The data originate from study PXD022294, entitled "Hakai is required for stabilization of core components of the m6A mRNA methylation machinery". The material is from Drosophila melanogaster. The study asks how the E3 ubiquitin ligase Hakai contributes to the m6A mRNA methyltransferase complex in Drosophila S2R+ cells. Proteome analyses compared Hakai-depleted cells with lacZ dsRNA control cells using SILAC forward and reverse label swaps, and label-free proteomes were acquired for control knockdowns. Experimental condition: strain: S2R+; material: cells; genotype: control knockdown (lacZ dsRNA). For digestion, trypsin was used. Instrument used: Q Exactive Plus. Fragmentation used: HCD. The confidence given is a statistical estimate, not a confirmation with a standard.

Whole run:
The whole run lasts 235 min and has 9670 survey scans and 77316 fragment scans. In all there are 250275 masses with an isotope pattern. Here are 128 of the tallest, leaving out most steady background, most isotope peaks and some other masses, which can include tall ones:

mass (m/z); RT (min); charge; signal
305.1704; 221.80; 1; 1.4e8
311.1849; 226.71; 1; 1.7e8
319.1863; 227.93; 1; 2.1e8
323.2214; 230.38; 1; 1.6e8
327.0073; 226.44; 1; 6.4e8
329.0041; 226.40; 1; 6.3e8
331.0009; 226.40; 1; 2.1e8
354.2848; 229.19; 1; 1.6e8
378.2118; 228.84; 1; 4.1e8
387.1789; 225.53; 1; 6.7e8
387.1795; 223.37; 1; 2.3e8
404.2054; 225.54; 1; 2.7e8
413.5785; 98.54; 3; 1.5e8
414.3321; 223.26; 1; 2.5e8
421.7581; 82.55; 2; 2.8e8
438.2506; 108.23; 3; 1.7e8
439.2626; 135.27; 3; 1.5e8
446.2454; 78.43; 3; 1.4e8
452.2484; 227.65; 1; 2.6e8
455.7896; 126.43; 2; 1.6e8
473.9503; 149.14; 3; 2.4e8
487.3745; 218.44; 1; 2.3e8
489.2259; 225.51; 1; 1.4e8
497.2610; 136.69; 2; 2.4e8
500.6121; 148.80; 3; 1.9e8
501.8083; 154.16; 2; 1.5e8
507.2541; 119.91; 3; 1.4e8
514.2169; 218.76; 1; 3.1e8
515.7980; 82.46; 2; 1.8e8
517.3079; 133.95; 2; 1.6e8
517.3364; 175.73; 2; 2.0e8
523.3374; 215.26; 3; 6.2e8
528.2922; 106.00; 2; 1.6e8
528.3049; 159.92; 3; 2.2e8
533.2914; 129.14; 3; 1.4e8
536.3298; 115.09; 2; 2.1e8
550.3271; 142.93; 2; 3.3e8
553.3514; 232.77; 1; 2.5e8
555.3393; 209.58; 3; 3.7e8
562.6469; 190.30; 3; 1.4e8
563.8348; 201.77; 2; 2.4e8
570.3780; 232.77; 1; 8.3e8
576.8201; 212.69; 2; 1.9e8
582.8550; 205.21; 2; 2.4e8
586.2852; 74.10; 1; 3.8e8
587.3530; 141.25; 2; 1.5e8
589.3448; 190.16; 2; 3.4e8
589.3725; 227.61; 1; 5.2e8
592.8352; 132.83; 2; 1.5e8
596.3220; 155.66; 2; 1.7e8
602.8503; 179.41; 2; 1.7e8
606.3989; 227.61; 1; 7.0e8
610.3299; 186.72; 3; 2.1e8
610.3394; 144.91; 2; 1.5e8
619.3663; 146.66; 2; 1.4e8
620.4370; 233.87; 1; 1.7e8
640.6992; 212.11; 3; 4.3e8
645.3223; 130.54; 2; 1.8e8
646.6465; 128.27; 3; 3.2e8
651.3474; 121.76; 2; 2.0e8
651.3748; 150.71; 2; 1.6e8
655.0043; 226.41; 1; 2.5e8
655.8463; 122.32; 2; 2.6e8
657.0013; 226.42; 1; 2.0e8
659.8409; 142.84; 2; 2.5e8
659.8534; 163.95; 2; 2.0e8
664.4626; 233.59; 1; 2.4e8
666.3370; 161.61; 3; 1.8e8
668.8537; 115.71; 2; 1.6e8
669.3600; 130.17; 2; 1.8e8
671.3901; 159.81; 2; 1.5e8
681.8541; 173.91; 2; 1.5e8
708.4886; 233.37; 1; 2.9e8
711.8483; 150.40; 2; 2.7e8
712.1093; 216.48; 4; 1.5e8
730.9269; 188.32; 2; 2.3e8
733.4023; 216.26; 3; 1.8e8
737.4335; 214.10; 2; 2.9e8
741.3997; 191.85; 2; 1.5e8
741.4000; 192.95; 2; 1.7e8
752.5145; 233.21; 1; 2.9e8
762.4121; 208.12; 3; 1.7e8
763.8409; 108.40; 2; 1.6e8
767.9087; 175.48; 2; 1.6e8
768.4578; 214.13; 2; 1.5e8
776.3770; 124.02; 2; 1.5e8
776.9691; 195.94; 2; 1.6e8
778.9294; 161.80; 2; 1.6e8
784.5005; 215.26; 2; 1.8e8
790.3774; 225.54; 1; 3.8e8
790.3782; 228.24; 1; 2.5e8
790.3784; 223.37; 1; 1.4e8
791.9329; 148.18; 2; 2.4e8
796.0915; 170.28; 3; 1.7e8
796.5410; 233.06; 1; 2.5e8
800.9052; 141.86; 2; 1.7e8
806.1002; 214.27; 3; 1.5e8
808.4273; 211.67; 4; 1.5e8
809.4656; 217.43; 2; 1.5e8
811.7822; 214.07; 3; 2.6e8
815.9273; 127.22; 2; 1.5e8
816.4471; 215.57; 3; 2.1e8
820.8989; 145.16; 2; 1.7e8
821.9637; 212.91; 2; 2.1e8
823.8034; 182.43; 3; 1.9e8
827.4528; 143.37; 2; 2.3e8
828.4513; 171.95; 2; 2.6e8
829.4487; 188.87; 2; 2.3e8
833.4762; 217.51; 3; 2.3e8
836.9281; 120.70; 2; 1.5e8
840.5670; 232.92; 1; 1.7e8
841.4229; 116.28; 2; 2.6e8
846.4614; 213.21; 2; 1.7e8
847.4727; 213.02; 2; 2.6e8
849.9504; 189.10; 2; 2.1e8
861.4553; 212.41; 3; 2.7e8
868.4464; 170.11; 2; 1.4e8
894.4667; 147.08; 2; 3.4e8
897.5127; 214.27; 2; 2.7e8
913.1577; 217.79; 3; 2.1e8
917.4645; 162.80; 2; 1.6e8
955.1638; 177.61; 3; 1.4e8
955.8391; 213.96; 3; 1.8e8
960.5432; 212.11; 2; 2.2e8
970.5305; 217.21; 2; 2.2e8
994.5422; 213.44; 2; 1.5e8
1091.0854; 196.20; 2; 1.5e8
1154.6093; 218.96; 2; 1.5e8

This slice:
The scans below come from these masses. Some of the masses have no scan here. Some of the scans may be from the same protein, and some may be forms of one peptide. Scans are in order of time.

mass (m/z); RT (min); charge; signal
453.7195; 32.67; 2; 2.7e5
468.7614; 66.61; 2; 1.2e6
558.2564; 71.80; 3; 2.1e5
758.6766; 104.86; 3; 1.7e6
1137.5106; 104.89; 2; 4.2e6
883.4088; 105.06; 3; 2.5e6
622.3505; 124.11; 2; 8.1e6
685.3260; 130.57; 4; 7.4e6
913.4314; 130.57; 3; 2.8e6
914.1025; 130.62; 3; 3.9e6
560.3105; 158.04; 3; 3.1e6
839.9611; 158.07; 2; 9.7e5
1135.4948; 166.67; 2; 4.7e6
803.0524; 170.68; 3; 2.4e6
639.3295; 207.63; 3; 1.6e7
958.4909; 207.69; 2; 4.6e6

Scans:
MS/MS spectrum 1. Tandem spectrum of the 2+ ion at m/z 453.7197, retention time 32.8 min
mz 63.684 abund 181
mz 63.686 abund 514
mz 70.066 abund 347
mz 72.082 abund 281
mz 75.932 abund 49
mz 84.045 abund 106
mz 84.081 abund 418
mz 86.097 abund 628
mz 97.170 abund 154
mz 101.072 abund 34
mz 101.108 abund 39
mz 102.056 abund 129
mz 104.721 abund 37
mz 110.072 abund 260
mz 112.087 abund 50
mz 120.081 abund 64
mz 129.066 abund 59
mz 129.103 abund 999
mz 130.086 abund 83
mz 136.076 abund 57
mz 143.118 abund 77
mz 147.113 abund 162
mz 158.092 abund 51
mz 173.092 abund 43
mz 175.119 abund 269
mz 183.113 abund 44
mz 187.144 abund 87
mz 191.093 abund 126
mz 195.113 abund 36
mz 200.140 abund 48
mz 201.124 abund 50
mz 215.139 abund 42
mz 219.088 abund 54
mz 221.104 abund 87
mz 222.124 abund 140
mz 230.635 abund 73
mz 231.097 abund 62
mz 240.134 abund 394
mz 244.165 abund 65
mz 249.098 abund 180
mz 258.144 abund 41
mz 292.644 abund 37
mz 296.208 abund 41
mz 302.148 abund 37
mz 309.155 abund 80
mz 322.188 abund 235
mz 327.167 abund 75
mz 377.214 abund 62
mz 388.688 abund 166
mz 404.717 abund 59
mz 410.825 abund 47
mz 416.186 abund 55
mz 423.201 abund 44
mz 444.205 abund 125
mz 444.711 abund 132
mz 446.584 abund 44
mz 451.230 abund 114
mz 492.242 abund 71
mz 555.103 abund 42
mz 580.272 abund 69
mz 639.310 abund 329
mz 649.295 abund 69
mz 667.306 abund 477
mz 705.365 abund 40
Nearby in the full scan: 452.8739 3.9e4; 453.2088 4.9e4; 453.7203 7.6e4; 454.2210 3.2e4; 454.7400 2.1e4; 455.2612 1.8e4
Identified fragments:
* 84.05 = a1
* 84.08 = Imm-K-NH3
* 101.07 = Imm-Q
* 101.11 = Imm-K
* 102.06 = Imm-E
* 112.09 = Imm-R-NH3
* 120.08 = Imm-F
* 158.09 = y1-NH3
* 175.12 = y1
* 222.12 = b2-H2O
* 240.13 = b2
* 309.16 = b3-H2O
* 322.19 = y2
* 327.17 = b3
* 444.71 = precursor-H2O²⁺
* 451.23 = y3
* 580.27 = y4
* 649.30 = y5-H2O
* 667.31 = y5
First choice: [Gln->pyro-Glu]-QKSEEFR
Posterior probability: 99%
Close rivals: -
Source protein: GH16847p (Tbc1d8-9, Q9VP46)

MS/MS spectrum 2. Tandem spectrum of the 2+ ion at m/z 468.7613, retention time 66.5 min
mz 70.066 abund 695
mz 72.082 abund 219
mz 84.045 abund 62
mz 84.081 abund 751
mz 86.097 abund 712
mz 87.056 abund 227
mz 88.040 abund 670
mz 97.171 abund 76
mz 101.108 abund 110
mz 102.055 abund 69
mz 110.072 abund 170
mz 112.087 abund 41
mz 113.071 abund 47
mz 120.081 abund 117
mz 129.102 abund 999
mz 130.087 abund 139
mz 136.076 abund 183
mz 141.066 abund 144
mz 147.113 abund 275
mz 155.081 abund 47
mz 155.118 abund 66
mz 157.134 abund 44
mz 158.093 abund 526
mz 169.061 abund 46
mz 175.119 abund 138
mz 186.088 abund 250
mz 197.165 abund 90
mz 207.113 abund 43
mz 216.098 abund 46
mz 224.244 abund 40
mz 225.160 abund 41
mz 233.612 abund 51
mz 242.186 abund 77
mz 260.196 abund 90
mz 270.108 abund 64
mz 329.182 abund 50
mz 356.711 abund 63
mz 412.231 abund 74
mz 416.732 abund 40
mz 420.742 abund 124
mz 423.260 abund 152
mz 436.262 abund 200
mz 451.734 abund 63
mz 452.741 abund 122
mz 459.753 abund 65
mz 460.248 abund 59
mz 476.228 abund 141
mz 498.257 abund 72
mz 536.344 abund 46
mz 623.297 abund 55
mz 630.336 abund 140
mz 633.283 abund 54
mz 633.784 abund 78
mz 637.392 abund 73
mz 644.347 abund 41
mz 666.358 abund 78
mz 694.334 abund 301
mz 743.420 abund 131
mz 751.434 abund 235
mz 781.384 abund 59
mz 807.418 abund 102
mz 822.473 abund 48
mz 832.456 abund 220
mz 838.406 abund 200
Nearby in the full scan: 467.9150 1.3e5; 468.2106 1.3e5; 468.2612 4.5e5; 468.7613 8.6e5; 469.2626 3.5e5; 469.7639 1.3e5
Identified fragments:
* 84.08 = Imm-K-NH3
* 86.10 = Imm-L/I
* 87.06 = a1
* 101.11 = Imm-K
* 129.10 = y1-H2O
* 130.09 = y1-NH3
* 136.08 = Imm-Y
* 147.11 = y1
* 158.09 = a2
* 169.06 = b2-NH3
* 186.09 = b2
* 242.19 = y2-H2O
* 260.20 = y2
* 329.18 = int NTI
* 423.26 = y3
* 459.75 = precursor-H2O²⁺
* 460.25 = precursor-NH3²⁺
* 536.34 = y4
* 637.39 = y5
* 751.43 = y6
* 822.47 = y7
First choice: NANTIYLK
Posterior probability: 99%
Close rivals: -
Source protein: GH16847p (Tbc1d8-9, Q9VP46)

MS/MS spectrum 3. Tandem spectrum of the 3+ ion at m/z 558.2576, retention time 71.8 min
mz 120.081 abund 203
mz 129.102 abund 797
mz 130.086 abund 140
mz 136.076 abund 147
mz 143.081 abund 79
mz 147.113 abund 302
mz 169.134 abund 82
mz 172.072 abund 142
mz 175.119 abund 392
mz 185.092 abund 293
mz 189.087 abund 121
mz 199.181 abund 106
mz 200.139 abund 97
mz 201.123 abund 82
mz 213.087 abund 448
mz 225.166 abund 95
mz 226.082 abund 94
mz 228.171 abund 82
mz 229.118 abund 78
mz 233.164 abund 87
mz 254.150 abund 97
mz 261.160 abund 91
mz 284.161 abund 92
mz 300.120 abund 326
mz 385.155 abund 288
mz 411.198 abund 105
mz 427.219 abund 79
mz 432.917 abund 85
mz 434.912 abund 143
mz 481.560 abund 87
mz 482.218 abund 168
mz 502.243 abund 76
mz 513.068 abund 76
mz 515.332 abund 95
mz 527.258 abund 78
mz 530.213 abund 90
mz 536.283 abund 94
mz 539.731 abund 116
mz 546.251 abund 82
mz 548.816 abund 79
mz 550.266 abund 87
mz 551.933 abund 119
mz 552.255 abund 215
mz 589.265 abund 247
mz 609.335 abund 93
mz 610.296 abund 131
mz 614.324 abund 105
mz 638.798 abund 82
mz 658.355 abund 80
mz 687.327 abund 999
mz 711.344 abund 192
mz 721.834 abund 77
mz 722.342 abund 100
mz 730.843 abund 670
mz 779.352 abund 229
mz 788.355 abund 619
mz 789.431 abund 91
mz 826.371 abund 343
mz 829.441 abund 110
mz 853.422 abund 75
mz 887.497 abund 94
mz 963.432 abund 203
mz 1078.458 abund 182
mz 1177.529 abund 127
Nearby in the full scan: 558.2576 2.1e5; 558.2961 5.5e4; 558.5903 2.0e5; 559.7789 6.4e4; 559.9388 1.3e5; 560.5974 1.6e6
Identified fragments:
* 120.08 = Imm-F
* 175.12 = y1
* 185.09 = a2
* 189.09 = int TS
* 213.09 = b2
* 284.16 = int SPV
* 300.12 = b3
* 482.22 = y8²⁺
* 539.73 = y9²⁺
* 552.26 = precursor-H2O³⁺
* 589.27 = y10²⁺
* 610.30 = y5
* 638.80 = y11²⁺
* 687.33 = y12²⁺
* 711.34 = y6
* 721.83 = y13-H2O²⁺
* 722.34 = y13-H2O²⁺ 13C
* 730.84 = y13²⁺
* 779.35 = y14-H2O²⁺
* 788.36 = y14²⁺
* 826.37 = y7
* 963.43 = y8
* 1078.46 = y9
* 1177.53 = y10
First choice: PDSPVVDHDTSNFSR
Posterior probability: 99%
Close rivals: -
Source protein: GH16847p (Tbc1d8-9, Q9VP46)

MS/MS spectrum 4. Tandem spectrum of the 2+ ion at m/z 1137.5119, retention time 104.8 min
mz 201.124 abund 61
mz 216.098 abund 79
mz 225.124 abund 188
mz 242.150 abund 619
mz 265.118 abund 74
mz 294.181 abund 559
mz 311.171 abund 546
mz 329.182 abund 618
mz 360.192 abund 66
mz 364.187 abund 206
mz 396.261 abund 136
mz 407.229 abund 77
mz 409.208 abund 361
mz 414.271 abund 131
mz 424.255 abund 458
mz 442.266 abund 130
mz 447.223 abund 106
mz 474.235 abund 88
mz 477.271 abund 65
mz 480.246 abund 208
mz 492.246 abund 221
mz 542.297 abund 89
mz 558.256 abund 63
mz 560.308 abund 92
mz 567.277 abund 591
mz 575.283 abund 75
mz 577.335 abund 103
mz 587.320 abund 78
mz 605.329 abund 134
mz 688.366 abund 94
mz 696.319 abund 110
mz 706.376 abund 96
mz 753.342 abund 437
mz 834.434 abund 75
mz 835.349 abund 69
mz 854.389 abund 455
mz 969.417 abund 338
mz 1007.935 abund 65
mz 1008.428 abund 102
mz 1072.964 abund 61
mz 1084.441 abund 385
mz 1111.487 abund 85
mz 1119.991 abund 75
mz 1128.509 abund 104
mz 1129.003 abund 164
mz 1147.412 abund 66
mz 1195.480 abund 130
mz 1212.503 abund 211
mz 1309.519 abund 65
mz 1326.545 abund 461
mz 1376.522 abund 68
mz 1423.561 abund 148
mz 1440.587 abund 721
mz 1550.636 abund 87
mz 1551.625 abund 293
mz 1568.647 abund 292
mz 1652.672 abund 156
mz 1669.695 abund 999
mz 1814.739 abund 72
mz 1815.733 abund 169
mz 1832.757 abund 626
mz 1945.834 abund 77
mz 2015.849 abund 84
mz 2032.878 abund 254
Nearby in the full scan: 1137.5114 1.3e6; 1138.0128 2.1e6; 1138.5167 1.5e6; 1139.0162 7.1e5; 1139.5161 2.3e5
Identified fragments:
* 201.12 = int SL
* 216.10 = int QS
* 225.12 = b2-NH3
* 242.15 = b2
* 265.12 = int YT
* 294.18 = y2
* 311.17 = b3-H2O
* 329.18 = b3
* 364.19 = int SLY
* 409.21 = y3
* 414.27 = a4
* 424.26 = b4-H2O
* 442.27 = b4
* 480.25 = y4
* 492.25 = int QSLY
* 567.28 = y5
* 577.34 = a5
* 587.32 = b5-H2O
* 605.33 = b5
* 688.37 = b6-H2O
* 696.32 = y6
* 706.38 = b6
* 753.34 = y7
* 834.43 = b7
* 835.35 = y15²⁺
* 854.39 = y8
* 969.42 = y9
* 1007.94 = y18-H2O²⁺
* 1008.43 = y18-NH3²⁺
* 1084.44 = y10
* 1128.51 = precursor-H2O²⁺
* 1129.00 = precursor-NH3²⁺
* 1195.48 = y11-NH3
* 1212.50 = y11
* 1309.52 = y12-NH3
* 1326.55 = y12
* 1423.56 = y13-NH3
* 1440.59 = y13
* 1550.64 = y14-H2O
* 1551.63 = y14-NH3
* 1568.65 = y14
* 1652.67 = y15-NH3
* 1669.70 = y15
* 1814.74 = y16-H2O
* 1815.73 = y16-NH3
* 1832.76 = y16
* 1945.83 = y17
* 2015.85 = y18-NH3
* 2032.88 = y18
First choice: IQSLYTQNNQDDTGESADFK
Posterior probability: 99%
Close rivals: -
Source protein: GH16847p (Tbc1d8-9, Q9VP46)

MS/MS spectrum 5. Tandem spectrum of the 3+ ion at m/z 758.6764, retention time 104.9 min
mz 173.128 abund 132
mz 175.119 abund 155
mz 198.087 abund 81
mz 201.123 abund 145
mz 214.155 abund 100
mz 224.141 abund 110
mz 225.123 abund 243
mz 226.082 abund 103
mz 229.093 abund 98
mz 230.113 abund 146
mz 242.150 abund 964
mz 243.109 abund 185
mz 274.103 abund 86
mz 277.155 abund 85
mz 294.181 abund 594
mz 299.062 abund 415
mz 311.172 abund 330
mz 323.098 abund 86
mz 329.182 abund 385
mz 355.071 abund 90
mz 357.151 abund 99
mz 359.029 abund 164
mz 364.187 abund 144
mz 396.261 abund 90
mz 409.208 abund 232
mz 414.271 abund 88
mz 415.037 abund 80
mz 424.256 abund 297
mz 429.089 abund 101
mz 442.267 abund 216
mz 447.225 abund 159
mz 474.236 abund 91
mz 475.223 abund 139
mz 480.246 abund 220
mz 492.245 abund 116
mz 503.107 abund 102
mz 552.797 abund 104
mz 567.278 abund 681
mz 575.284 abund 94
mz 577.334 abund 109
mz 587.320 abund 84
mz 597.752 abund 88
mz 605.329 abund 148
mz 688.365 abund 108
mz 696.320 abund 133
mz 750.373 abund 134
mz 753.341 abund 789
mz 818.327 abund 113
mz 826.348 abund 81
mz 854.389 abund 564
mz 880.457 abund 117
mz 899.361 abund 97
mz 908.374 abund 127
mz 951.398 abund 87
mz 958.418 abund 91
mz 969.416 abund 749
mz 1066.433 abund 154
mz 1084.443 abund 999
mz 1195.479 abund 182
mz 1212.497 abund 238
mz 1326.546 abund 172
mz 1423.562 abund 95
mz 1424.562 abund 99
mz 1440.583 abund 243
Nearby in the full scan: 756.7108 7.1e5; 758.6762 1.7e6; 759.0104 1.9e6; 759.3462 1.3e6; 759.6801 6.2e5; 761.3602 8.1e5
Same neutral mass as scan 4, in a different charge state and at about the same time. Shared peaks include that scan's y6, y7, y8, y9, y10, y11, y12 and y13.
Identified fragments:
* 173.13 = int SL-CO
* 201.12 = int SL
* 214.16 = a2
* 224.14 = b2-H2O
* 225.12 = b2-NH3
* 229.09 = int NN
* 230.11 = int TQ
* 242.15 = b2
* 243.11 = int QN
* 274.10 = int DTG
* 277.16 = y2-NH3
* 294.18 = y2
* 311.17 = b3-H2O
* 329.18 = b3
* 357.15 = int QNN
* 364.19 = int SLY
* 409.21 = y3
* 414.27 = a4
* 424.26 = b4-H2O
* 442.27 = b4
* 480.25 = y4
* 492.25 = int QSLY
* 567.28 = y5
* 577.33 = a5
* 587.32 = b5-H2O
* 597.75 = y11-H2O²⁺
* 605.33 = b5
* 688.37 = b6-H2O
* 696.32 = y6
* 753.34 = y7
* 826.35 = y15-H2O²⁺
* 854.39 = y8
* 908.37 = y16-NH3²⁺
* 951.40 = y9-H2O
* 969.42 = y9
* 1066.43 = y10-H2O
* 1084.44 = y10
* 1195.48 = y11-NH3
* 1212.50 = y11
* 1326.55 = y12
* 1423.56 = y13-NH3
* 1424.56 = y13-NH3 13C
* 1440.58 = y13
First choice: IQSLYTQNNQDDTGESADFK
Posterior probability: 99%
Close rivals: -
Source protein: GH16847p (Tbc1d8-9, Q9VP46)

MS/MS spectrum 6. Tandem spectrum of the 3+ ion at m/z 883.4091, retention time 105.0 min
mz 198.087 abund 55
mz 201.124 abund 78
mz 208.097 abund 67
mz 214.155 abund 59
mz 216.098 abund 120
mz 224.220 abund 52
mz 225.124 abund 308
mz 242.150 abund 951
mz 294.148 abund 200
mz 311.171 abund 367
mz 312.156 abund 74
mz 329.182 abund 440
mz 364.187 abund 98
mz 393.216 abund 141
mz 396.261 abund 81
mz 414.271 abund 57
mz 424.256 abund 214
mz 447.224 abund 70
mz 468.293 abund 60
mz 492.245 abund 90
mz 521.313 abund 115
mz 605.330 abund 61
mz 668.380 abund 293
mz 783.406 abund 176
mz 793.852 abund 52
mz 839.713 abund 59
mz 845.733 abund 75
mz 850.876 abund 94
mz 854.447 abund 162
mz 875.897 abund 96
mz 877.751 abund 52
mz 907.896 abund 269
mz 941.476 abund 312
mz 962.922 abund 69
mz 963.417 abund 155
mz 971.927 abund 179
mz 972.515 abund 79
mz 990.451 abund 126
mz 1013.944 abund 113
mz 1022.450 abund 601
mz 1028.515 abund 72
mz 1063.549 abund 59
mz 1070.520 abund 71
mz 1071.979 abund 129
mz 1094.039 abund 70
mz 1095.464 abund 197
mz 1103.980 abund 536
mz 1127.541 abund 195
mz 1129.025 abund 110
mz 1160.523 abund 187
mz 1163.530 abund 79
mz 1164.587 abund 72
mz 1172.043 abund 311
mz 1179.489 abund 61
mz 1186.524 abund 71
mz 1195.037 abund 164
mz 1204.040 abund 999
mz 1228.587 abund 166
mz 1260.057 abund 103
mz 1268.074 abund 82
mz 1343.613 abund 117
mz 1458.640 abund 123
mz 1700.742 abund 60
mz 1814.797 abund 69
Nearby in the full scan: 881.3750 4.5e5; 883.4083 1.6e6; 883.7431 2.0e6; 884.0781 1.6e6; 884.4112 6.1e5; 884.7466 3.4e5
Relative to scan 4, the neutral mass is about 374.20 Da heavier. Recurring here: that scan's b2, b3 and b5. Shifted by that mass: scan 4's y2 to 668.38 (y5 here), y3 to 783.41 (y6 here), y4 to 854.45 (y7 here), y5 to 941.48 (y8 here), y6 to 1070.52 (y9 here).
Identified fragments:
* 198.09 = int QS-H2O
* 201.12 = int SL
* 214.16 = a2
* 216.10 = int QS
* 225.12 = b2-NH3
* 242.15 = b2
* 294.15 = y2
* 311.17 = b3-H2O
* 312.16 = b3-NH3
* 329.18 = b3
* 364.19 = int SLY
* 393.22 = y3
* 424.26 = b4-H2O
* 492.25 = int QSLY
* 521.31 = y4
* 605.33 = b5
* 668.38 = y5
* 783.41 = y6
* 793.85 = y14²⁺
* 850.88 = y15²⁺
* 854.45 = y7
* 875.90 = y16-CH4SO²⁺
* 907.90 = y16²⁺
* 941.48 = y8
* 962.92 = y17-H2O²⁺
* 963.42 = y17-NH3²⁺
* 971.93 = y17²⁺
* 990.45 = y18-CH4SO²⁺
* 1013.94 = y18-NH3²⁺
* 1022.45 = y18²⁺
* 1070.52 = y9
* 1071.98 = y19-CH4SO²⁺
* 1095.46 = y19-NH3²⁺
* 1103.98 = y19²⁺
* 1127.54 = y10
* 1160.52 = y20²⁺
* 1164.59 = y11-CH4SO
* 1172.04 = y21-CH4SO²⁺
* 1195.04 = y21-H2O²⁺
* 1204.04 = y21²⁺
* 1228.59 = y11
* 1268.07 = y22²⁺
* 1343.61 = y12
* 1458.64 = y13
* 1700.74 = y15
* 1814.80 = y16
First choice: IQSLYTQNNQDDTGESADFKVM[Oxidation]K
Posterior probability: 99%
Close rivals: -
Source protein: GH16847p (Tbc1d8-9, Q9VP46)

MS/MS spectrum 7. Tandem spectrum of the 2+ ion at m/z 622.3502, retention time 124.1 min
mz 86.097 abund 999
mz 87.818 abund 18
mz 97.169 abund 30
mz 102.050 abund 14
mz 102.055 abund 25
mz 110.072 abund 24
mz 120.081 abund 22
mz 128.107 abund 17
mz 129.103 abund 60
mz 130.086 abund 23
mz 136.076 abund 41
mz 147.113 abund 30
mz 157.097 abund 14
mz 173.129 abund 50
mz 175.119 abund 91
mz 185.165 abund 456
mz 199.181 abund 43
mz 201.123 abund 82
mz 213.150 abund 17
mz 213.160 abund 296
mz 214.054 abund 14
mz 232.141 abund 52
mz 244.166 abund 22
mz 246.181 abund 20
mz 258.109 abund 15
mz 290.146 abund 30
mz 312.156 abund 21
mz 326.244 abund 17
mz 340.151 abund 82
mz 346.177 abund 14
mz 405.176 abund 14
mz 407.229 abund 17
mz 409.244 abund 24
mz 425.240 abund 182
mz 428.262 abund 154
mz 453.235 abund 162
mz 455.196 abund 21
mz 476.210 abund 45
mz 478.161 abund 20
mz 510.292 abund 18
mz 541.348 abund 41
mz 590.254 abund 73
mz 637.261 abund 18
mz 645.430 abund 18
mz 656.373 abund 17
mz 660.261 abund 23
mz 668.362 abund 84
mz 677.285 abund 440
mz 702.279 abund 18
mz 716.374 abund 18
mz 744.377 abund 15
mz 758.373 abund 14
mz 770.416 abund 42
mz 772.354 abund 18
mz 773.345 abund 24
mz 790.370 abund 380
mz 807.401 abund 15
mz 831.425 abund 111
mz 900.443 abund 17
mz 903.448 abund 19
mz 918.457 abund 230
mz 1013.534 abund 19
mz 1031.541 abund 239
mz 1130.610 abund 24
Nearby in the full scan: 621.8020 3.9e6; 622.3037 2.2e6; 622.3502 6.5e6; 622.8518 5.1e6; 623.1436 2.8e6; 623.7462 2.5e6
Identified fragments:
* 86.10 = Imm-L/I
* 129.10 = y1-H2O
* 130.09 = y1-NH3
* 136.08 = Imm-Y
* 147.11 = y1
* 173.13 = int IS-CO
* 185.17 = a2
* 201.12 = int IS
* 213.16 = b2
* 246.18 = y2
* 326.24 = b3
* 409.24 = y3
* 510.29 = y4
* 668.36 = y6
* 831.43 = y7
* 900.44 = y8-H2O
* 918.46 = y8
* 1013.53 = y9-H2O
* 1031.54 = y9
* 1130.61 = y10
First choice: LVISYSATYVK
Posterior probability: 99%
Close rivals: -
Source protein: GH16847p (Tbc1d8-9, Q9VP46)

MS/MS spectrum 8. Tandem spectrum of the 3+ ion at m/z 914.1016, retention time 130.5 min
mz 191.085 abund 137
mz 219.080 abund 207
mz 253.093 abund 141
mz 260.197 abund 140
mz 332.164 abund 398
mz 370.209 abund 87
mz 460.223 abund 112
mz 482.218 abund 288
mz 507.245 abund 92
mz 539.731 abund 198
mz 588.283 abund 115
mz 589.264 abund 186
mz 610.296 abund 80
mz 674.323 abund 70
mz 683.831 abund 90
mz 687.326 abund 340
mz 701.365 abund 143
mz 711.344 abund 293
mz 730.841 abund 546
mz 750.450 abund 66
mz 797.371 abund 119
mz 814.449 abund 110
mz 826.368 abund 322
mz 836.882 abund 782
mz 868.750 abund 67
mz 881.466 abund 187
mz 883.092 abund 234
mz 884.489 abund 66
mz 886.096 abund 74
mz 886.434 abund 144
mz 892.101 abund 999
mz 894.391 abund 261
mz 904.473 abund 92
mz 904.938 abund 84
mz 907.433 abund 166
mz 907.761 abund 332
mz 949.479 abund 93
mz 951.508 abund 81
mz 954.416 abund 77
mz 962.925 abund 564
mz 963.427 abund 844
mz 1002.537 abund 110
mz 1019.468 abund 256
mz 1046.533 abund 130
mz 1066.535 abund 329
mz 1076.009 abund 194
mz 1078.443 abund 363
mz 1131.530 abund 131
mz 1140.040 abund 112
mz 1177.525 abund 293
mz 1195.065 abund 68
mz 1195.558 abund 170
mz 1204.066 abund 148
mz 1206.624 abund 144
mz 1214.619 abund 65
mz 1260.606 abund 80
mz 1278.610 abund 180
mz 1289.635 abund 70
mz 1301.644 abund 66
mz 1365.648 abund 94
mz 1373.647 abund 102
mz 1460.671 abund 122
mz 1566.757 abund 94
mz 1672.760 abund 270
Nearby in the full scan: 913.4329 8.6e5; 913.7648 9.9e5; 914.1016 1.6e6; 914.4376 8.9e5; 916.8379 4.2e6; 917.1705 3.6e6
Identified fragments:
* 191.09 = a2
* 219.08 = b2
* 253.09 = int HD
* 332.16 = b3
* 370.21 = int IQQ
* 460.22 = b4
* 482.22 = y8²⁺
* 539.73 = y9²⁺
* 588.28 = b5
* 589.26 = y10²⁺
* 610.30 = y5
* 674.32 = b12-H2O²⁺
* 687.33 = y12²⁺
* 701.37 = b6
* 711.34 = y6
* 730.84 = y13²⁺
* 750.45 = b7-CH4SO
* 814.45 = b7
* 826.37 = y7
* 836.88 = y15²⁺
* 892.10 = precursor-CH4SO³⁺
* 894.39 = y16²⁺
* 907.43 = precursor-H2O³⁺
* 907.76 = precursor-NH3³⁺
* 951.51 = b8
* 954.42 = y17-NH3²⁺
* 962.93 = y17²⁺
* 963.43 = y8
* 1002.54 = b9-CH4SO
* 1019.47 = y18²⁺
* 1066.54 = b9
* 1076.01 = y19²⁺
* 1131.53 = y20-NH3²⁺
* 1140.04 = y20²⁺
* 1177.53 = y10
* 1195.07 = y21-H2O²⁺
* 1195.56 = y21-NH3²⁺
* 1204.07 = y21²⁺
* 1214.62 = b11-CH4SO
* 1260.61 = y22²⁺
* 1278.61 = b11
* 1301.64 = b12-CH4SO
* 1365.65 = b12
* 1373.65 = y12
* 1460.67 = y13
* 1672.76 = y15
First choice: M[Oxidation]AIQQLIHDPDSPVVDHDTSNFSR via the M+2 peak
Posterior probability: 99%
Close rivals: -
Source protein: GH16847p (Tbc1d8-9, Q9VP46)

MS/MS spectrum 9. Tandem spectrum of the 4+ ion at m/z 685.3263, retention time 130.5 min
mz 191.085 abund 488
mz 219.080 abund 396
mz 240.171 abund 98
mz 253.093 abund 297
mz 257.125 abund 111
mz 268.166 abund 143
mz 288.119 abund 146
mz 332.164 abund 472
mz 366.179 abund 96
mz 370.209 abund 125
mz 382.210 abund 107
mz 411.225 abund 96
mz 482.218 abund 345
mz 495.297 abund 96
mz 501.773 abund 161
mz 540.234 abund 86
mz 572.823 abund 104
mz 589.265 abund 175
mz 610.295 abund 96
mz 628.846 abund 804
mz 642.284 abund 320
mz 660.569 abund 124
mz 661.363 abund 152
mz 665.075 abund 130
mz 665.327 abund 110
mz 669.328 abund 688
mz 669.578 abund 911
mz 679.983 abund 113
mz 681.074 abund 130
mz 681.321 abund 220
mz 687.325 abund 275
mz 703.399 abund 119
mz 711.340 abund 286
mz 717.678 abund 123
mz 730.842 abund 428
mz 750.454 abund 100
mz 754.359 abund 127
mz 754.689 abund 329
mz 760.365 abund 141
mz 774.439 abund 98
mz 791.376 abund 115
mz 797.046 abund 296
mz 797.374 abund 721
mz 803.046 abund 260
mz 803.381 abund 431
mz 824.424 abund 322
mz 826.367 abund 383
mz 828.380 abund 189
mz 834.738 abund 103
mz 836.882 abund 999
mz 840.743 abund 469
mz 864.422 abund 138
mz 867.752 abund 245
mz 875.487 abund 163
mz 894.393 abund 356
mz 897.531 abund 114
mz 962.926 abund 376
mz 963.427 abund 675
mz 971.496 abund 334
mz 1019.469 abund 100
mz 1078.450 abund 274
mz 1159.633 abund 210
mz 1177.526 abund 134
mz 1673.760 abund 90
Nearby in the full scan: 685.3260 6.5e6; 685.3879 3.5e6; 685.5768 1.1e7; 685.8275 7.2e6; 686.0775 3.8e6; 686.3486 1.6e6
Relative to scan 3, this peptide measures about 1065.53 Da heavier. The peaks in common include scan 3's y7, y8, y8²⁺, y9, y10, y10²⁺, y12²⁺ and y13²⁺.
Identified fragments:
* 191.09 = a2
* 219.08 = b2
* 253.09 = int HD
* 257.13 = int QQ
* 268.17 = b3-CH4SO
* 332.16 = b3
* 366.18 = int IHD
* 370.21 = int IQQ
* 411.23 = int PVVD
* 482.22 = y8²⁺
* 589.27 = y10²⁺
* 610.30 = y5
* 642.28 = y17³⁺
* 669.33 = precursor-CH4SO⁴⁺
* 669.58 = precursor-CH4SO⁴⁺ 13C
* 679.98 = y18³⁺
* 681.07 = precursor-NH3⁴⁺
* 681.32 = precursor-NH3⁴⁺ 13C
* 687.33 = y12²⁺
* 711.34 = y6
* 717.68 = y19³⁺
* 730.84 = y13²⁺
* 750.45 = b7-CH4SO
* 760.37 = y20³⁺
* 803.05 = y21³⁺
* 803.38 = y21³⁺ 13C
* 826.37 = y7
* 836.88 = y15²⁺
* 840.74 = y22³⁺
* 864.42 = y23³⁺
* 894.39 = y16²⁺
* 962.93 = y17²⁺
* 963.43 = y8
* 1019.47 = y18²⁺
* 1078.45 = y9
* 1177.53 = y10
First choice: M[Oxidation]AIQQLIHDPDSPVVDHDTSNFSR
Posterior probability: 99%
Close rivals: -
Source protein: GH16847p (Tbc1d8-9, Q9VP46)

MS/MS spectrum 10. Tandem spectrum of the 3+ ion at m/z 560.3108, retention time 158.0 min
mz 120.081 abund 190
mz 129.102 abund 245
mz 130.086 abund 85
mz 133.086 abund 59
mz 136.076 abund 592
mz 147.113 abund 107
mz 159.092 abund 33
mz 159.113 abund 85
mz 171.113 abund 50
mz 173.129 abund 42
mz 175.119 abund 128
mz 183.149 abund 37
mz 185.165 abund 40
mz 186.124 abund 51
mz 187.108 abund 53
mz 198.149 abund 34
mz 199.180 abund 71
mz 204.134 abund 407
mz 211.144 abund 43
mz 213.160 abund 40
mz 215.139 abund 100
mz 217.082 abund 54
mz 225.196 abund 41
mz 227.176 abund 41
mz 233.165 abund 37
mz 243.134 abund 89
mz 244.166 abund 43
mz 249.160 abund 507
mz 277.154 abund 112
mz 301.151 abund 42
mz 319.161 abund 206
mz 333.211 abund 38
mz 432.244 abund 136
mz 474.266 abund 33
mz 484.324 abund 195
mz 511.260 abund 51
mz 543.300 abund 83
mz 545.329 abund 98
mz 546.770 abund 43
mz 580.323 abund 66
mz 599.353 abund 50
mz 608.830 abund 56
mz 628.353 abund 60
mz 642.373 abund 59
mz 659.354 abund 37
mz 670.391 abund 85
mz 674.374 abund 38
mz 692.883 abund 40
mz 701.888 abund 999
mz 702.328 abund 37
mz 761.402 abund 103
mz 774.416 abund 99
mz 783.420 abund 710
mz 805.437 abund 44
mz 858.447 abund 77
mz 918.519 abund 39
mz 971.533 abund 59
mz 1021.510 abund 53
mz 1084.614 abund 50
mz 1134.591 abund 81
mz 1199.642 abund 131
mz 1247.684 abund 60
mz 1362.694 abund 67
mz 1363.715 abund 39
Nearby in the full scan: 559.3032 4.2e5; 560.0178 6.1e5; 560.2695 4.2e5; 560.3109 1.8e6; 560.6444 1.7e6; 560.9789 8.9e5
Identified fragments:
* 120.08 = Imm-F
* 129.10 = y1-H2O
* 130.09 = y1-NH3
* 136.08 = Imm-Y
* 147.11 = y1
* 183.15 = int LP-CO
* 186.12 = y2-H2O
* 187.11 = y2-NH3
* 199.18 = int II-CO
* 204.13 = y2
* 211.14 = int LP
* 215.14 = int EI-CO
* 217.08 = int SE
* 227.18 = int II
* 243.13 = int EI
* 249.16 = a2
* 277.15 = b2
* 301.15 = y3-H2O
* 319.16 = y3
* 432.24 = y4
* 545.33 = y5
* 580.32 = b4
* 628.35 = y11²⁺
* 674.37 = y6
* 692.88 = y12-H2O²⁺
* 701.89 = y12²⁺
* 761.40 = y7
* 774.42 = y13-H2O²⁺
* 783.42 = y13²⁺
* 918.52 = b7
* 1134.59 = b9
* 1247.68 = b10
First choice: IYFRLPQSEIIDGK
Posterior probability: 99%
Close rivals: -
Source protein: GH16847p (Tbc1d8-9, Q9VP46)

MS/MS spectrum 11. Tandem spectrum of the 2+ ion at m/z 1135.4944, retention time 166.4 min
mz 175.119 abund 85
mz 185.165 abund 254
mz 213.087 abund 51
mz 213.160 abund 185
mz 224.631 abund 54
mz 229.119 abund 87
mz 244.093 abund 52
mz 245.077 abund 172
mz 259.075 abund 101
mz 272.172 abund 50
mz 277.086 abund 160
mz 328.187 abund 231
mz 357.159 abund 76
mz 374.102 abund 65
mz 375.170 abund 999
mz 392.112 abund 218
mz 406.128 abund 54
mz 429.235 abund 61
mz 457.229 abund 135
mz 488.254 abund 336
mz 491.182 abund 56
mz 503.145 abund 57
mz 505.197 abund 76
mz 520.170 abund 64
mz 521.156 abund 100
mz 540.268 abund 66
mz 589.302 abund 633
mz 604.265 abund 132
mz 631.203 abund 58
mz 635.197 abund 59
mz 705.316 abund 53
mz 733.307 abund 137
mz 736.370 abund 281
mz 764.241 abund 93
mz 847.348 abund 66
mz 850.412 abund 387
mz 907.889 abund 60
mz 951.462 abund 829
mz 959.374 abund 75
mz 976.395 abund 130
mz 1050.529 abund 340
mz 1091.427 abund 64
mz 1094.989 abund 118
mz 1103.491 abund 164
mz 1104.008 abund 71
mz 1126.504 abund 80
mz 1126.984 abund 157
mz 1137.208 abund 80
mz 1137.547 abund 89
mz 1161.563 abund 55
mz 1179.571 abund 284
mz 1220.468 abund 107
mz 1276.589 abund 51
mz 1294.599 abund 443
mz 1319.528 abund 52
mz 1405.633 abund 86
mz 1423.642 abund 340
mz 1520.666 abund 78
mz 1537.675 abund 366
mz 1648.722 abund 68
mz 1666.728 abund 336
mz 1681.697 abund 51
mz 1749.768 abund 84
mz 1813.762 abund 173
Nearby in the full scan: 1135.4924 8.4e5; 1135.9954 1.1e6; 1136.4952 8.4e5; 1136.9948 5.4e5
Identified fragments:
* 185.17 = a2
* 213.16 = b2
* 229.12 = int LD
* 244.09 = int EN
* 245.08 = int DE
* 259.08 = int EM[Oxidation]-H2O
* 277.09 = int EM[Oxidation]
* 328.19 = b3
* 357.16 = y2-H2O
* 374.10 = int DEM[Oxidation]-H2O
* 375.17 = y2
* 392.11 = int DEM[Oxidation]
* 406.13 = int EM[Oxidation]E
* 429.24 = a4
* 457.23 = b4
* 488.25 = y3
* 505.20 = int LDEM[Oxidation]
* 520.17 = int EM[Oxidation]EN
* 521.16 = int DEM[Oxidation]E
* 540.27 = b5-CH4SO
* 589.30 = y4
* 604.27 = b5
* 705.32 = a6
* 733.31 = b6
* 736.37 = y5
* 847.35 = b7
* 850.41 = y6
* 951.46 = y7
* 959.37 = b8-NH3
* 976.40 = b8
* 1050.53 = y8
* 1091.43 = b9
* 1103.49 = precursor-CH4SO²⁺
* 1126.98 = precursor-NH3²⁺
* 1161.56 = y9-H2O
* 1179.57 = y9
* 1220.47 = b10
* 1276.59 = y10-H2O
* 1294.60 = y10
* 1319.53 = b11
* 1405.63 = y11-H2O
* 1423.64 = y11
* 1520.67 = y12-NH3
* 1537.68 = y12
* 1648.72 = y13-H2O
* 1666.73 = y13
* 1681.70 = b14
* 1749.77 = y14-CH4SO
* 1813.76 = y14
First choice: VLDEM[Oxidation]ENEDEVTNFTIC[Nethylmaleimide]K
Posterior probability: 99%
Close rivals: -
Source protein: GH16847p (Tbc1d8-9, Q9VP46)

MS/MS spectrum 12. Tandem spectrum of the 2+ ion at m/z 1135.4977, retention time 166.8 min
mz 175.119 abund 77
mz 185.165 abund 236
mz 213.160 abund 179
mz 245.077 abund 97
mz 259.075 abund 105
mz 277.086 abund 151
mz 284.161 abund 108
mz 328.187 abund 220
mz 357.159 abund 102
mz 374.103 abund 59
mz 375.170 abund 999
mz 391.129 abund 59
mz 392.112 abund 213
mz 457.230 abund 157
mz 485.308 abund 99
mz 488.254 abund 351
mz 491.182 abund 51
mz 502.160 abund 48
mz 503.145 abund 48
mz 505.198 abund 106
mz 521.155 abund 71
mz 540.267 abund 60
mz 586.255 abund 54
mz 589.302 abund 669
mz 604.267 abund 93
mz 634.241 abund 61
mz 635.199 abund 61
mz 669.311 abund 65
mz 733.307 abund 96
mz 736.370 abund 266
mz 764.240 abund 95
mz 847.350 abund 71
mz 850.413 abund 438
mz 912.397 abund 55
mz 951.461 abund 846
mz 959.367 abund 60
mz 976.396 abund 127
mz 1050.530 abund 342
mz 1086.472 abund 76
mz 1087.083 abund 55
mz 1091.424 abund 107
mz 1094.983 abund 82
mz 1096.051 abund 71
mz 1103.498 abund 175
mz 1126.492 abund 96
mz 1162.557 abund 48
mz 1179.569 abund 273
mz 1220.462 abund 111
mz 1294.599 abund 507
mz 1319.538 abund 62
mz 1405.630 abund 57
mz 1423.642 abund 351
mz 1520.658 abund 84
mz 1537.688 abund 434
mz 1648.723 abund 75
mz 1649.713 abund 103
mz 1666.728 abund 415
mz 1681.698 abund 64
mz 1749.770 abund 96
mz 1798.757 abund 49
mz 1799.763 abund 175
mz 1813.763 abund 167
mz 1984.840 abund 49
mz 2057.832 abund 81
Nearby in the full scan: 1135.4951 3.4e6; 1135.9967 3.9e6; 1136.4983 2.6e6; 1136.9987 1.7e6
Same precursor as scan 11 and at about the same time. Shared peaks include that scan's y7, y8, y9, y10, y11, y12, y13 and y14.
Identified fragments:
* 185.17 = a2
* 213.16 = b2
* 245.08 = int DE
* 259.08 = int EM[Oxidation]-H2O
* 277.09 = int EM[Oxidation]
* 328.19 = b3
* 357.16 = y2-H2O
* 374.10 = int DEM[Oxidation]-H2O
* 375.17 = y2
* 391.13 = int M[Oxidation]EN
* 392.11 = int DEM[Oxidation]
* 457.23 = b4
* 488.25 = y3
* 505.20 = int LDEM[Oxidation]
* 521.16 = int DEM[Oxidation]E
* 540.27 = b5-CH4SO
* 586.26 = b5-H2O
* 589.30 = y4
* 604.27 = b5
* 669.31 = b6-CH4SO
* 733.31 = b6
* 736.37 = y5
* 847.35 = b7
* 850.41 = y6
* 912.40 = b8-CH4SO
* 951.46 = y7
* 959.37 = b8-NH3
* 976.40 = b8
* 1050.53 = y8
* 1091.42 = b9
* 1103.50 = precursor-CH4SO²⁺
* 1126.49 = precursor-H2O²⁺
* 1179.57 = y9
* 1220.46 = b10
* 1294.60 = y10
* 1319.54 = b11
* 1405.63 = y11-H2O
* 1423.64 = y11
* 1520.66 = y12-NH3
* 1537.69 = y12
* 1648.72 = y13-H2O
* 1649.71 = y13-NH3
* 1666.73 = y13
* 1681.70 = b14
* 1749.77 = y14-CH4SO
* 1813.76 = y14
* 2057.83 = y16
First choice: VLDEM[Oxidation]ENEDEVTNFTIC[Nethylmaleimide]K
Posterior probability: 99%
Close rivals: -
Source protein: GH16847p (Tbc1d8-9, Q9VP46)

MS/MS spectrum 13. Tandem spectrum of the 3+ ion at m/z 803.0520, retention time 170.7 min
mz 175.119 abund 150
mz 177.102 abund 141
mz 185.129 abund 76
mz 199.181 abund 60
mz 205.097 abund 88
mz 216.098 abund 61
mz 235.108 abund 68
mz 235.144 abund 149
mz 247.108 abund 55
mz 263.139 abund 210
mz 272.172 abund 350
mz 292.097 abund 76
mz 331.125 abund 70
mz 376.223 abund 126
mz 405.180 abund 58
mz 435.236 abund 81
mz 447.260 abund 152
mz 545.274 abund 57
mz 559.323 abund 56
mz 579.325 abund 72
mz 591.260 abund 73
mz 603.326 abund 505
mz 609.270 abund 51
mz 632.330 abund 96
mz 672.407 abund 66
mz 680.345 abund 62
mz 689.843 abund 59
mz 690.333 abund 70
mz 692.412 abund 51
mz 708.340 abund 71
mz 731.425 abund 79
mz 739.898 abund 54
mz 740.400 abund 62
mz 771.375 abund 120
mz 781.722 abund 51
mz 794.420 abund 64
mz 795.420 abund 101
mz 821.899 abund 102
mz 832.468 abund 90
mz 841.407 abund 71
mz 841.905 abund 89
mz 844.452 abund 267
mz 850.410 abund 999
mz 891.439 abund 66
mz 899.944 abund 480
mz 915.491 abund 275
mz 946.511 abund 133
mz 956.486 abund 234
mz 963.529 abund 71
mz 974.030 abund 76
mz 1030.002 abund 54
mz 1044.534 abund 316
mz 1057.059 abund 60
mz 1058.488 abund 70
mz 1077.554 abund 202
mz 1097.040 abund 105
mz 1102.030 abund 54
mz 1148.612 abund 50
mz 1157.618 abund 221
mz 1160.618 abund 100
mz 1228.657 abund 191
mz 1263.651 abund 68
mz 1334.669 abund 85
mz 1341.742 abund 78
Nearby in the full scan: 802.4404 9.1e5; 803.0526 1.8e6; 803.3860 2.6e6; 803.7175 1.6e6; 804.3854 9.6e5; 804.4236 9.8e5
Identified fragments:
* 175.12 = y1
* 177.10 = a2
* 205.10 = b2
* 216.10 = int NT
* 292.10 = int GSM[Oxidation]
* 405.18 = int GSM[Oxidation]L
* 435.24 = y3
* 545.27 = b6-CH4SO
* 591.26 = b6-H2O
* 603.33 = y5
* 609.27 = b6
* 632.33 = y11²⁺
* 680.35 = a7
* 689.84 = y12²⁺
* 690.33 = b7-H2O
* 708.34 = b7
* 731.43 = y6
* 771.38 = y13²⁺
* 781.72 = precursor-CH4SO³⁺
* 821.90 = y14²⁺
* 832.47 = y7
* 841.41 = y15-H2O²⁺
* 841.91 = y15-NH3²⁺
* 850.41 = y15²⁺
* 891.44 = y16-NH3²⁺
* 899.94 = y16²⁺
* 946.51 = y8
* 956.49 = y17²⁺
* 1030.00 = y18²⁺
* 1077.55 = y9
* 1102.03 = y20²⁺
* 1263.65 = y11
First choice: GFGSM[Oxidation]LVGTYDSVMNTKPAPYR
Posterior probability: 99%
Close rivals: -
Source protein: GH16847p (Tbc1d8-9, Q9VP46)

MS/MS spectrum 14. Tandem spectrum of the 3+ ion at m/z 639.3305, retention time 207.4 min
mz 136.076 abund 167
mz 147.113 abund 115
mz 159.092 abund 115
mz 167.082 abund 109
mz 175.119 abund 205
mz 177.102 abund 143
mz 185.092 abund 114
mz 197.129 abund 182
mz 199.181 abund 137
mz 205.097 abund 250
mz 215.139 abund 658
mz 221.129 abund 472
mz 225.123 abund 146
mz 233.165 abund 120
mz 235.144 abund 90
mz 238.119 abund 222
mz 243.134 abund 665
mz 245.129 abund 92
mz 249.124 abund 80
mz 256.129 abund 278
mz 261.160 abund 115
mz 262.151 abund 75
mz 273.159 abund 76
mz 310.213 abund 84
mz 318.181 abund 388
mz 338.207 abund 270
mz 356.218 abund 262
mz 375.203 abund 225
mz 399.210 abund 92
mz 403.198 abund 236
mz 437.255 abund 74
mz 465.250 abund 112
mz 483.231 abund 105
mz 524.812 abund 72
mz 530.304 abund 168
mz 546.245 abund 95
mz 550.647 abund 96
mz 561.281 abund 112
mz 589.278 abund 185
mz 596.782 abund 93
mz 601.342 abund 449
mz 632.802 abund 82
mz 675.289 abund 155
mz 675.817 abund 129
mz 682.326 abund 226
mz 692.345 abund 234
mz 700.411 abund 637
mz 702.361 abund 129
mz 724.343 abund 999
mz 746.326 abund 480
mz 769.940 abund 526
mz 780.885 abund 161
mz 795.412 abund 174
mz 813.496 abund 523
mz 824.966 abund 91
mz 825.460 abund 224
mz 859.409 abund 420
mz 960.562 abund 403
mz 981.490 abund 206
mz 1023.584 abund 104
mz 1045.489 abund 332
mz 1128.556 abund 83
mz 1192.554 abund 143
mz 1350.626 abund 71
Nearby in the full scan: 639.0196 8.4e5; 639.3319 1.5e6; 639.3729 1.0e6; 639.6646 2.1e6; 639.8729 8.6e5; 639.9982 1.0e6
Identified fragments:
* 159.09 = Imm-W
* 175.12 = y1
* 215.14 = a2
* 225.12 = b2-H2O
* 238.12 = int PSA-H2O
* 243.13 = b2
* 256.13 = int PSA
* 262.15 = y2
* 338.21 = b3-H2O
* 356.22 = b3
* 399.21 = y3
* 403.20 = int PSAF
* 546.25 = y4
* 589.28 = int PSAFW
* 596.78 = y9²⁺
* 675.29 = y5
* 675.82 = y11²⁺
* 682.33 = y6-CH4SO
* 692.35 = y12-CH4SO²⁺
* 702.36 = int PSAFWI
* 724.34 = y12²⁺
* 746.33 = y6
* 780.89 = y13²⁺
* 795.41 = y7-CH4SO
* 859.41 = y7
* 981.49 = y8-CH4SO
* 1045.49 = y8
* 1128.56 = y9-CH4SO
* 1192.55 = y9
* 1350.63 = y11
First choice: ELLLPSAFWIAEM[Oxidation]HSR
Posterior probability: 99%
Close rivals: -
Source protein: GH16847p (Tbc1d8-9, Q9VP46)

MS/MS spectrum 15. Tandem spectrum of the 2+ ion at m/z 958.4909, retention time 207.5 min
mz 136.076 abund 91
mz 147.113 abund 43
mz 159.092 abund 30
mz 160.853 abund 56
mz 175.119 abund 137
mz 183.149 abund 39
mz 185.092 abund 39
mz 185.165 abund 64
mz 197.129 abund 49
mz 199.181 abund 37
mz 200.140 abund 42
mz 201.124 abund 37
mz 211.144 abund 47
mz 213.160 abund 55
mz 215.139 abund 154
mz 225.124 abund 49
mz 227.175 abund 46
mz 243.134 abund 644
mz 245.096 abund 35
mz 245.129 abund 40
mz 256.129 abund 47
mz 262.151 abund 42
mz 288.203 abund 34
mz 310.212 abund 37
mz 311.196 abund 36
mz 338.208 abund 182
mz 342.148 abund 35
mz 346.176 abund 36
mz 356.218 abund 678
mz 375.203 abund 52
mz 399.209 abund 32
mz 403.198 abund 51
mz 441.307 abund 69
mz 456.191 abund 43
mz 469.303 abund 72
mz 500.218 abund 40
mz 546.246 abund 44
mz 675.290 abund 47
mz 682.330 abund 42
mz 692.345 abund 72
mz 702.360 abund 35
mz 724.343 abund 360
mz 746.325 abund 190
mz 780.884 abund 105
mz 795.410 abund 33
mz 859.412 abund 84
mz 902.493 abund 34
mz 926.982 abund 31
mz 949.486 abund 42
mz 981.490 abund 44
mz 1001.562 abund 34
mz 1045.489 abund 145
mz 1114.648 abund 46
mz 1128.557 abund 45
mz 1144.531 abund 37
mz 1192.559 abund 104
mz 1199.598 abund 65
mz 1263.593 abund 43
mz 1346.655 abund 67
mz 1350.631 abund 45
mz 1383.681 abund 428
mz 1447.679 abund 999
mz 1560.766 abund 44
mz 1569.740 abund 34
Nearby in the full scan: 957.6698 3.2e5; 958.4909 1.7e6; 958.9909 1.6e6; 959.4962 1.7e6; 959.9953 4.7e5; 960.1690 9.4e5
Same neutral mass as scan 14, in a different charge state and at about the same time. Recurring here: scan 14's y5, y6, y7, y8, y9, y11, y12²⁺ and y13²⁺.
Identified fragments:
* 159.09 = Imm-W
* 175.12 = y1
* 183.15 = int LP-CO
* 185.09 = int PS
* 199.18 = int LL-CO
* 211.14 = int LP
* 215.14 = a2
* 225.12 = b2-H2O
* 227.18 = int LL
* 243.13 = b2
* 256.13 = int PSA
* 262.15 = y2
* 338.21 = b3-H2O
* 356.22 = b3
* 399.21 = y3
* 403.20 = int PSAF
* 441.31 = a4
* 469.30 = b4
* 546.25 = y4
* 675.29 = y5
* 682.33 = y6-CH4SO
* 692.35 = y12-CH4SO²⁺
* 702.36 = int PSAFWI
* 724.34 = y12²⁺
* 746.33 = y6
* 780.88 = y13²⁺
* 795.41 = y7-CH4SO
* 859.41 = y7
* 949.49 = precursor-H2O²⁺
* 981.49 = y8-CH4SO
* 1045.49 = y8
* 1128.56 = y9-CH4SO
* 1192.56 = y9
* 1199.60 = y10-CH4SO
* 1263.59 = y10
* 1350.63 = y11
* 1383.68 = y12-CH4SO
* 1447.68 = y12
* 1560.77 = y13
First choice: ELLLPSAFWIAEM[Oxidation]HSR
Posterior probability: 99%
Close rivals: -
Source protein: GH16847p (Tbc1d8-9, Q9VP46)

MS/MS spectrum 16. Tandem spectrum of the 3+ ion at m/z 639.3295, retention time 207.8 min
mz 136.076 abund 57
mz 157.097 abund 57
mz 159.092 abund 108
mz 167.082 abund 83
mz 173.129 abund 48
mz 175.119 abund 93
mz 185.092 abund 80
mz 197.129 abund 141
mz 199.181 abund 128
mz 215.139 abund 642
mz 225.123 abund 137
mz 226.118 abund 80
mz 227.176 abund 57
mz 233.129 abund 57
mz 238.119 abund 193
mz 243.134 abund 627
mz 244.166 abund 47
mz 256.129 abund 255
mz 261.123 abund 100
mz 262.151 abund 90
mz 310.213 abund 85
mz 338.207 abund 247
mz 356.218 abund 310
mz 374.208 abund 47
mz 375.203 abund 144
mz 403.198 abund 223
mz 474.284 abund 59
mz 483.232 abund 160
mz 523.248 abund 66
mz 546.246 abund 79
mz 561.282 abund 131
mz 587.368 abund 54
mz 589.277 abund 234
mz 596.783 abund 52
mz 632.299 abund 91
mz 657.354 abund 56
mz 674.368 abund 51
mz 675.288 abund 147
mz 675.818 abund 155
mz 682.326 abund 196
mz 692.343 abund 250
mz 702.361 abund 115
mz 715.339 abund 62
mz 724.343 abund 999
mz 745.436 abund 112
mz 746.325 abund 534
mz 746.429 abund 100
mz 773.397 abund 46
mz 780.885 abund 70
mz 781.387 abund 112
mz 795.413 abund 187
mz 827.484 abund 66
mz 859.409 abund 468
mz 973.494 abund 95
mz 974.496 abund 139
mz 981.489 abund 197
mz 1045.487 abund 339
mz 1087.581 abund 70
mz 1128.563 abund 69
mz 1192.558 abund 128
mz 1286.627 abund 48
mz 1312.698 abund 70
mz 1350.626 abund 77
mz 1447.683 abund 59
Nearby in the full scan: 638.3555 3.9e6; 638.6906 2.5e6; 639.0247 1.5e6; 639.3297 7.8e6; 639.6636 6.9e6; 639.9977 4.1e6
Same neutral mass as scan 15, in a different charge state and at about the same time. Recurring here: that scan's y6, y7, y8, y9, y11, y12, y12²⁺ and y13²⁺.
Identified fragments:
* 157.10 = int PS-CO
* 159.09 = Imm-W
* 167.08 = int PS-H2O
* 175.12 = y1
* 185.09 = int PS
* 199.18 = int LL-CO
* 215.14 = a2
* 225.12 = b2-H2O
* 227.18 = int LL
* 238.12 = int PSA-H2O
* 243.13 = b2
* 256.13 = int PSA
* 262.15 = y2
* 338.21 = b3-H2O
* 356.22 = b3
* 403.20 = int PSAF
* 523.25 = y8²⁺
* 546.25 = y4
* 589.28 = int PSAFW
* 596.78 = y9²⁺
* 632.30 = y10²⁺
* 675.29 = y5
* 675.82 = y11²⁺
* 682.33 = y6-CH4SO
* 692.34 = y12-CH4SO²⁺
* 702.36 = int PSAFWI
* 715.34 = y12-H2O²⁺
* 724.34 = y12²⁺
* 746.33 = y6
* 780.89 = y13²⁺
* 781.39 = y13²⁺ 13C
* 795.41 = y7-CH4SO
* 859.41 = y7
* 981.49 = y8-CH4SO
* 1045.49 = y8
* 1128.56 = y9-CH4SO
* 1192.56 = y9
* 1286.63 = y11-CH4SO
* 1350.63 = y11
* 1447.68 = y12
First choice: ELLLPSAFWIAEM[Oxidation]HSR
Posterior probability: 99%
Close rivals: -
Source protein: GH16847p (Tbc1d8-9, Q9VP46)

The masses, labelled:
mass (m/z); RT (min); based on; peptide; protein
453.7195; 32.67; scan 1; [Gln->pyro-Glu]-QKSEEFR; Tbc1d8-9
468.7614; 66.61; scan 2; NANTIYLK; Tbc1d8-9
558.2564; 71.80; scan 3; PDSPVVDHDTSNFSR; Tbc1d8-9
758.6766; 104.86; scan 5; IQSLYTQNNQDDTGESADFK; Tbc1d8-9
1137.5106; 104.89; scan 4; IQSLYTQNNQDDTGESADFK; Tbc1d8-9
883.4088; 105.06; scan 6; IQSLYTQNNQDDTGESADFKVM[Oxidation]K; Tbc1d8-9
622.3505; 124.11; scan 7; LVISYSATYVK; Tbc1d8-9
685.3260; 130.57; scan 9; M[Oxidation]AIQQLIHDPDSPVVDHDTSNFSR; Tbc1d8-9
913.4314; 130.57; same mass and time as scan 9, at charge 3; M[Oxidation]AIQQLIHDPDSPVVDHDTSNFSR; Tbc1d8-9
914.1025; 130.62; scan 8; M[Oxidation]AIQQLIHDPDSPVVDHDTSNFSR via the M+2 peak; Tbc1d8-9
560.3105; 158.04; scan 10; IYFRLPQSEIIDGK; Tbc1d8-9
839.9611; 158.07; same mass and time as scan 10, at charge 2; IYFRLPQSEIIDGK; Tbc1d8-9
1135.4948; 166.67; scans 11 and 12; VLDEM[Oxidation]ENEDEVTNFTIC[Nethylmaleimide]K; Tbc1d8-9
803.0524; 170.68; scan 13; GFGSM[Oxidation]LVGTYDSVMNTKPAPYR; Tbc1d8-9
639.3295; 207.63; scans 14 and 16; ELLLPSAFWIAEM[Oxidation]HSR; Tbc1d8-9
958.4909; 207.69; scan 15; ELLLPSAFWIAEM[Oxidation]HSR; Tbc1d8-9

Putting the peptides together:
- Scans 1, 2, 3, 4, 5, 6, 7, 8, 9, 10, 11, 12, 13, 14, 15 and 16: 11 peptides of GH16847p (Tbc1d8-9, Q9VP46). These scans cover residues 7-22, 37-58, 95-135, 150-160, 202-209, 237-260 and 279-299 of its 1291 residues.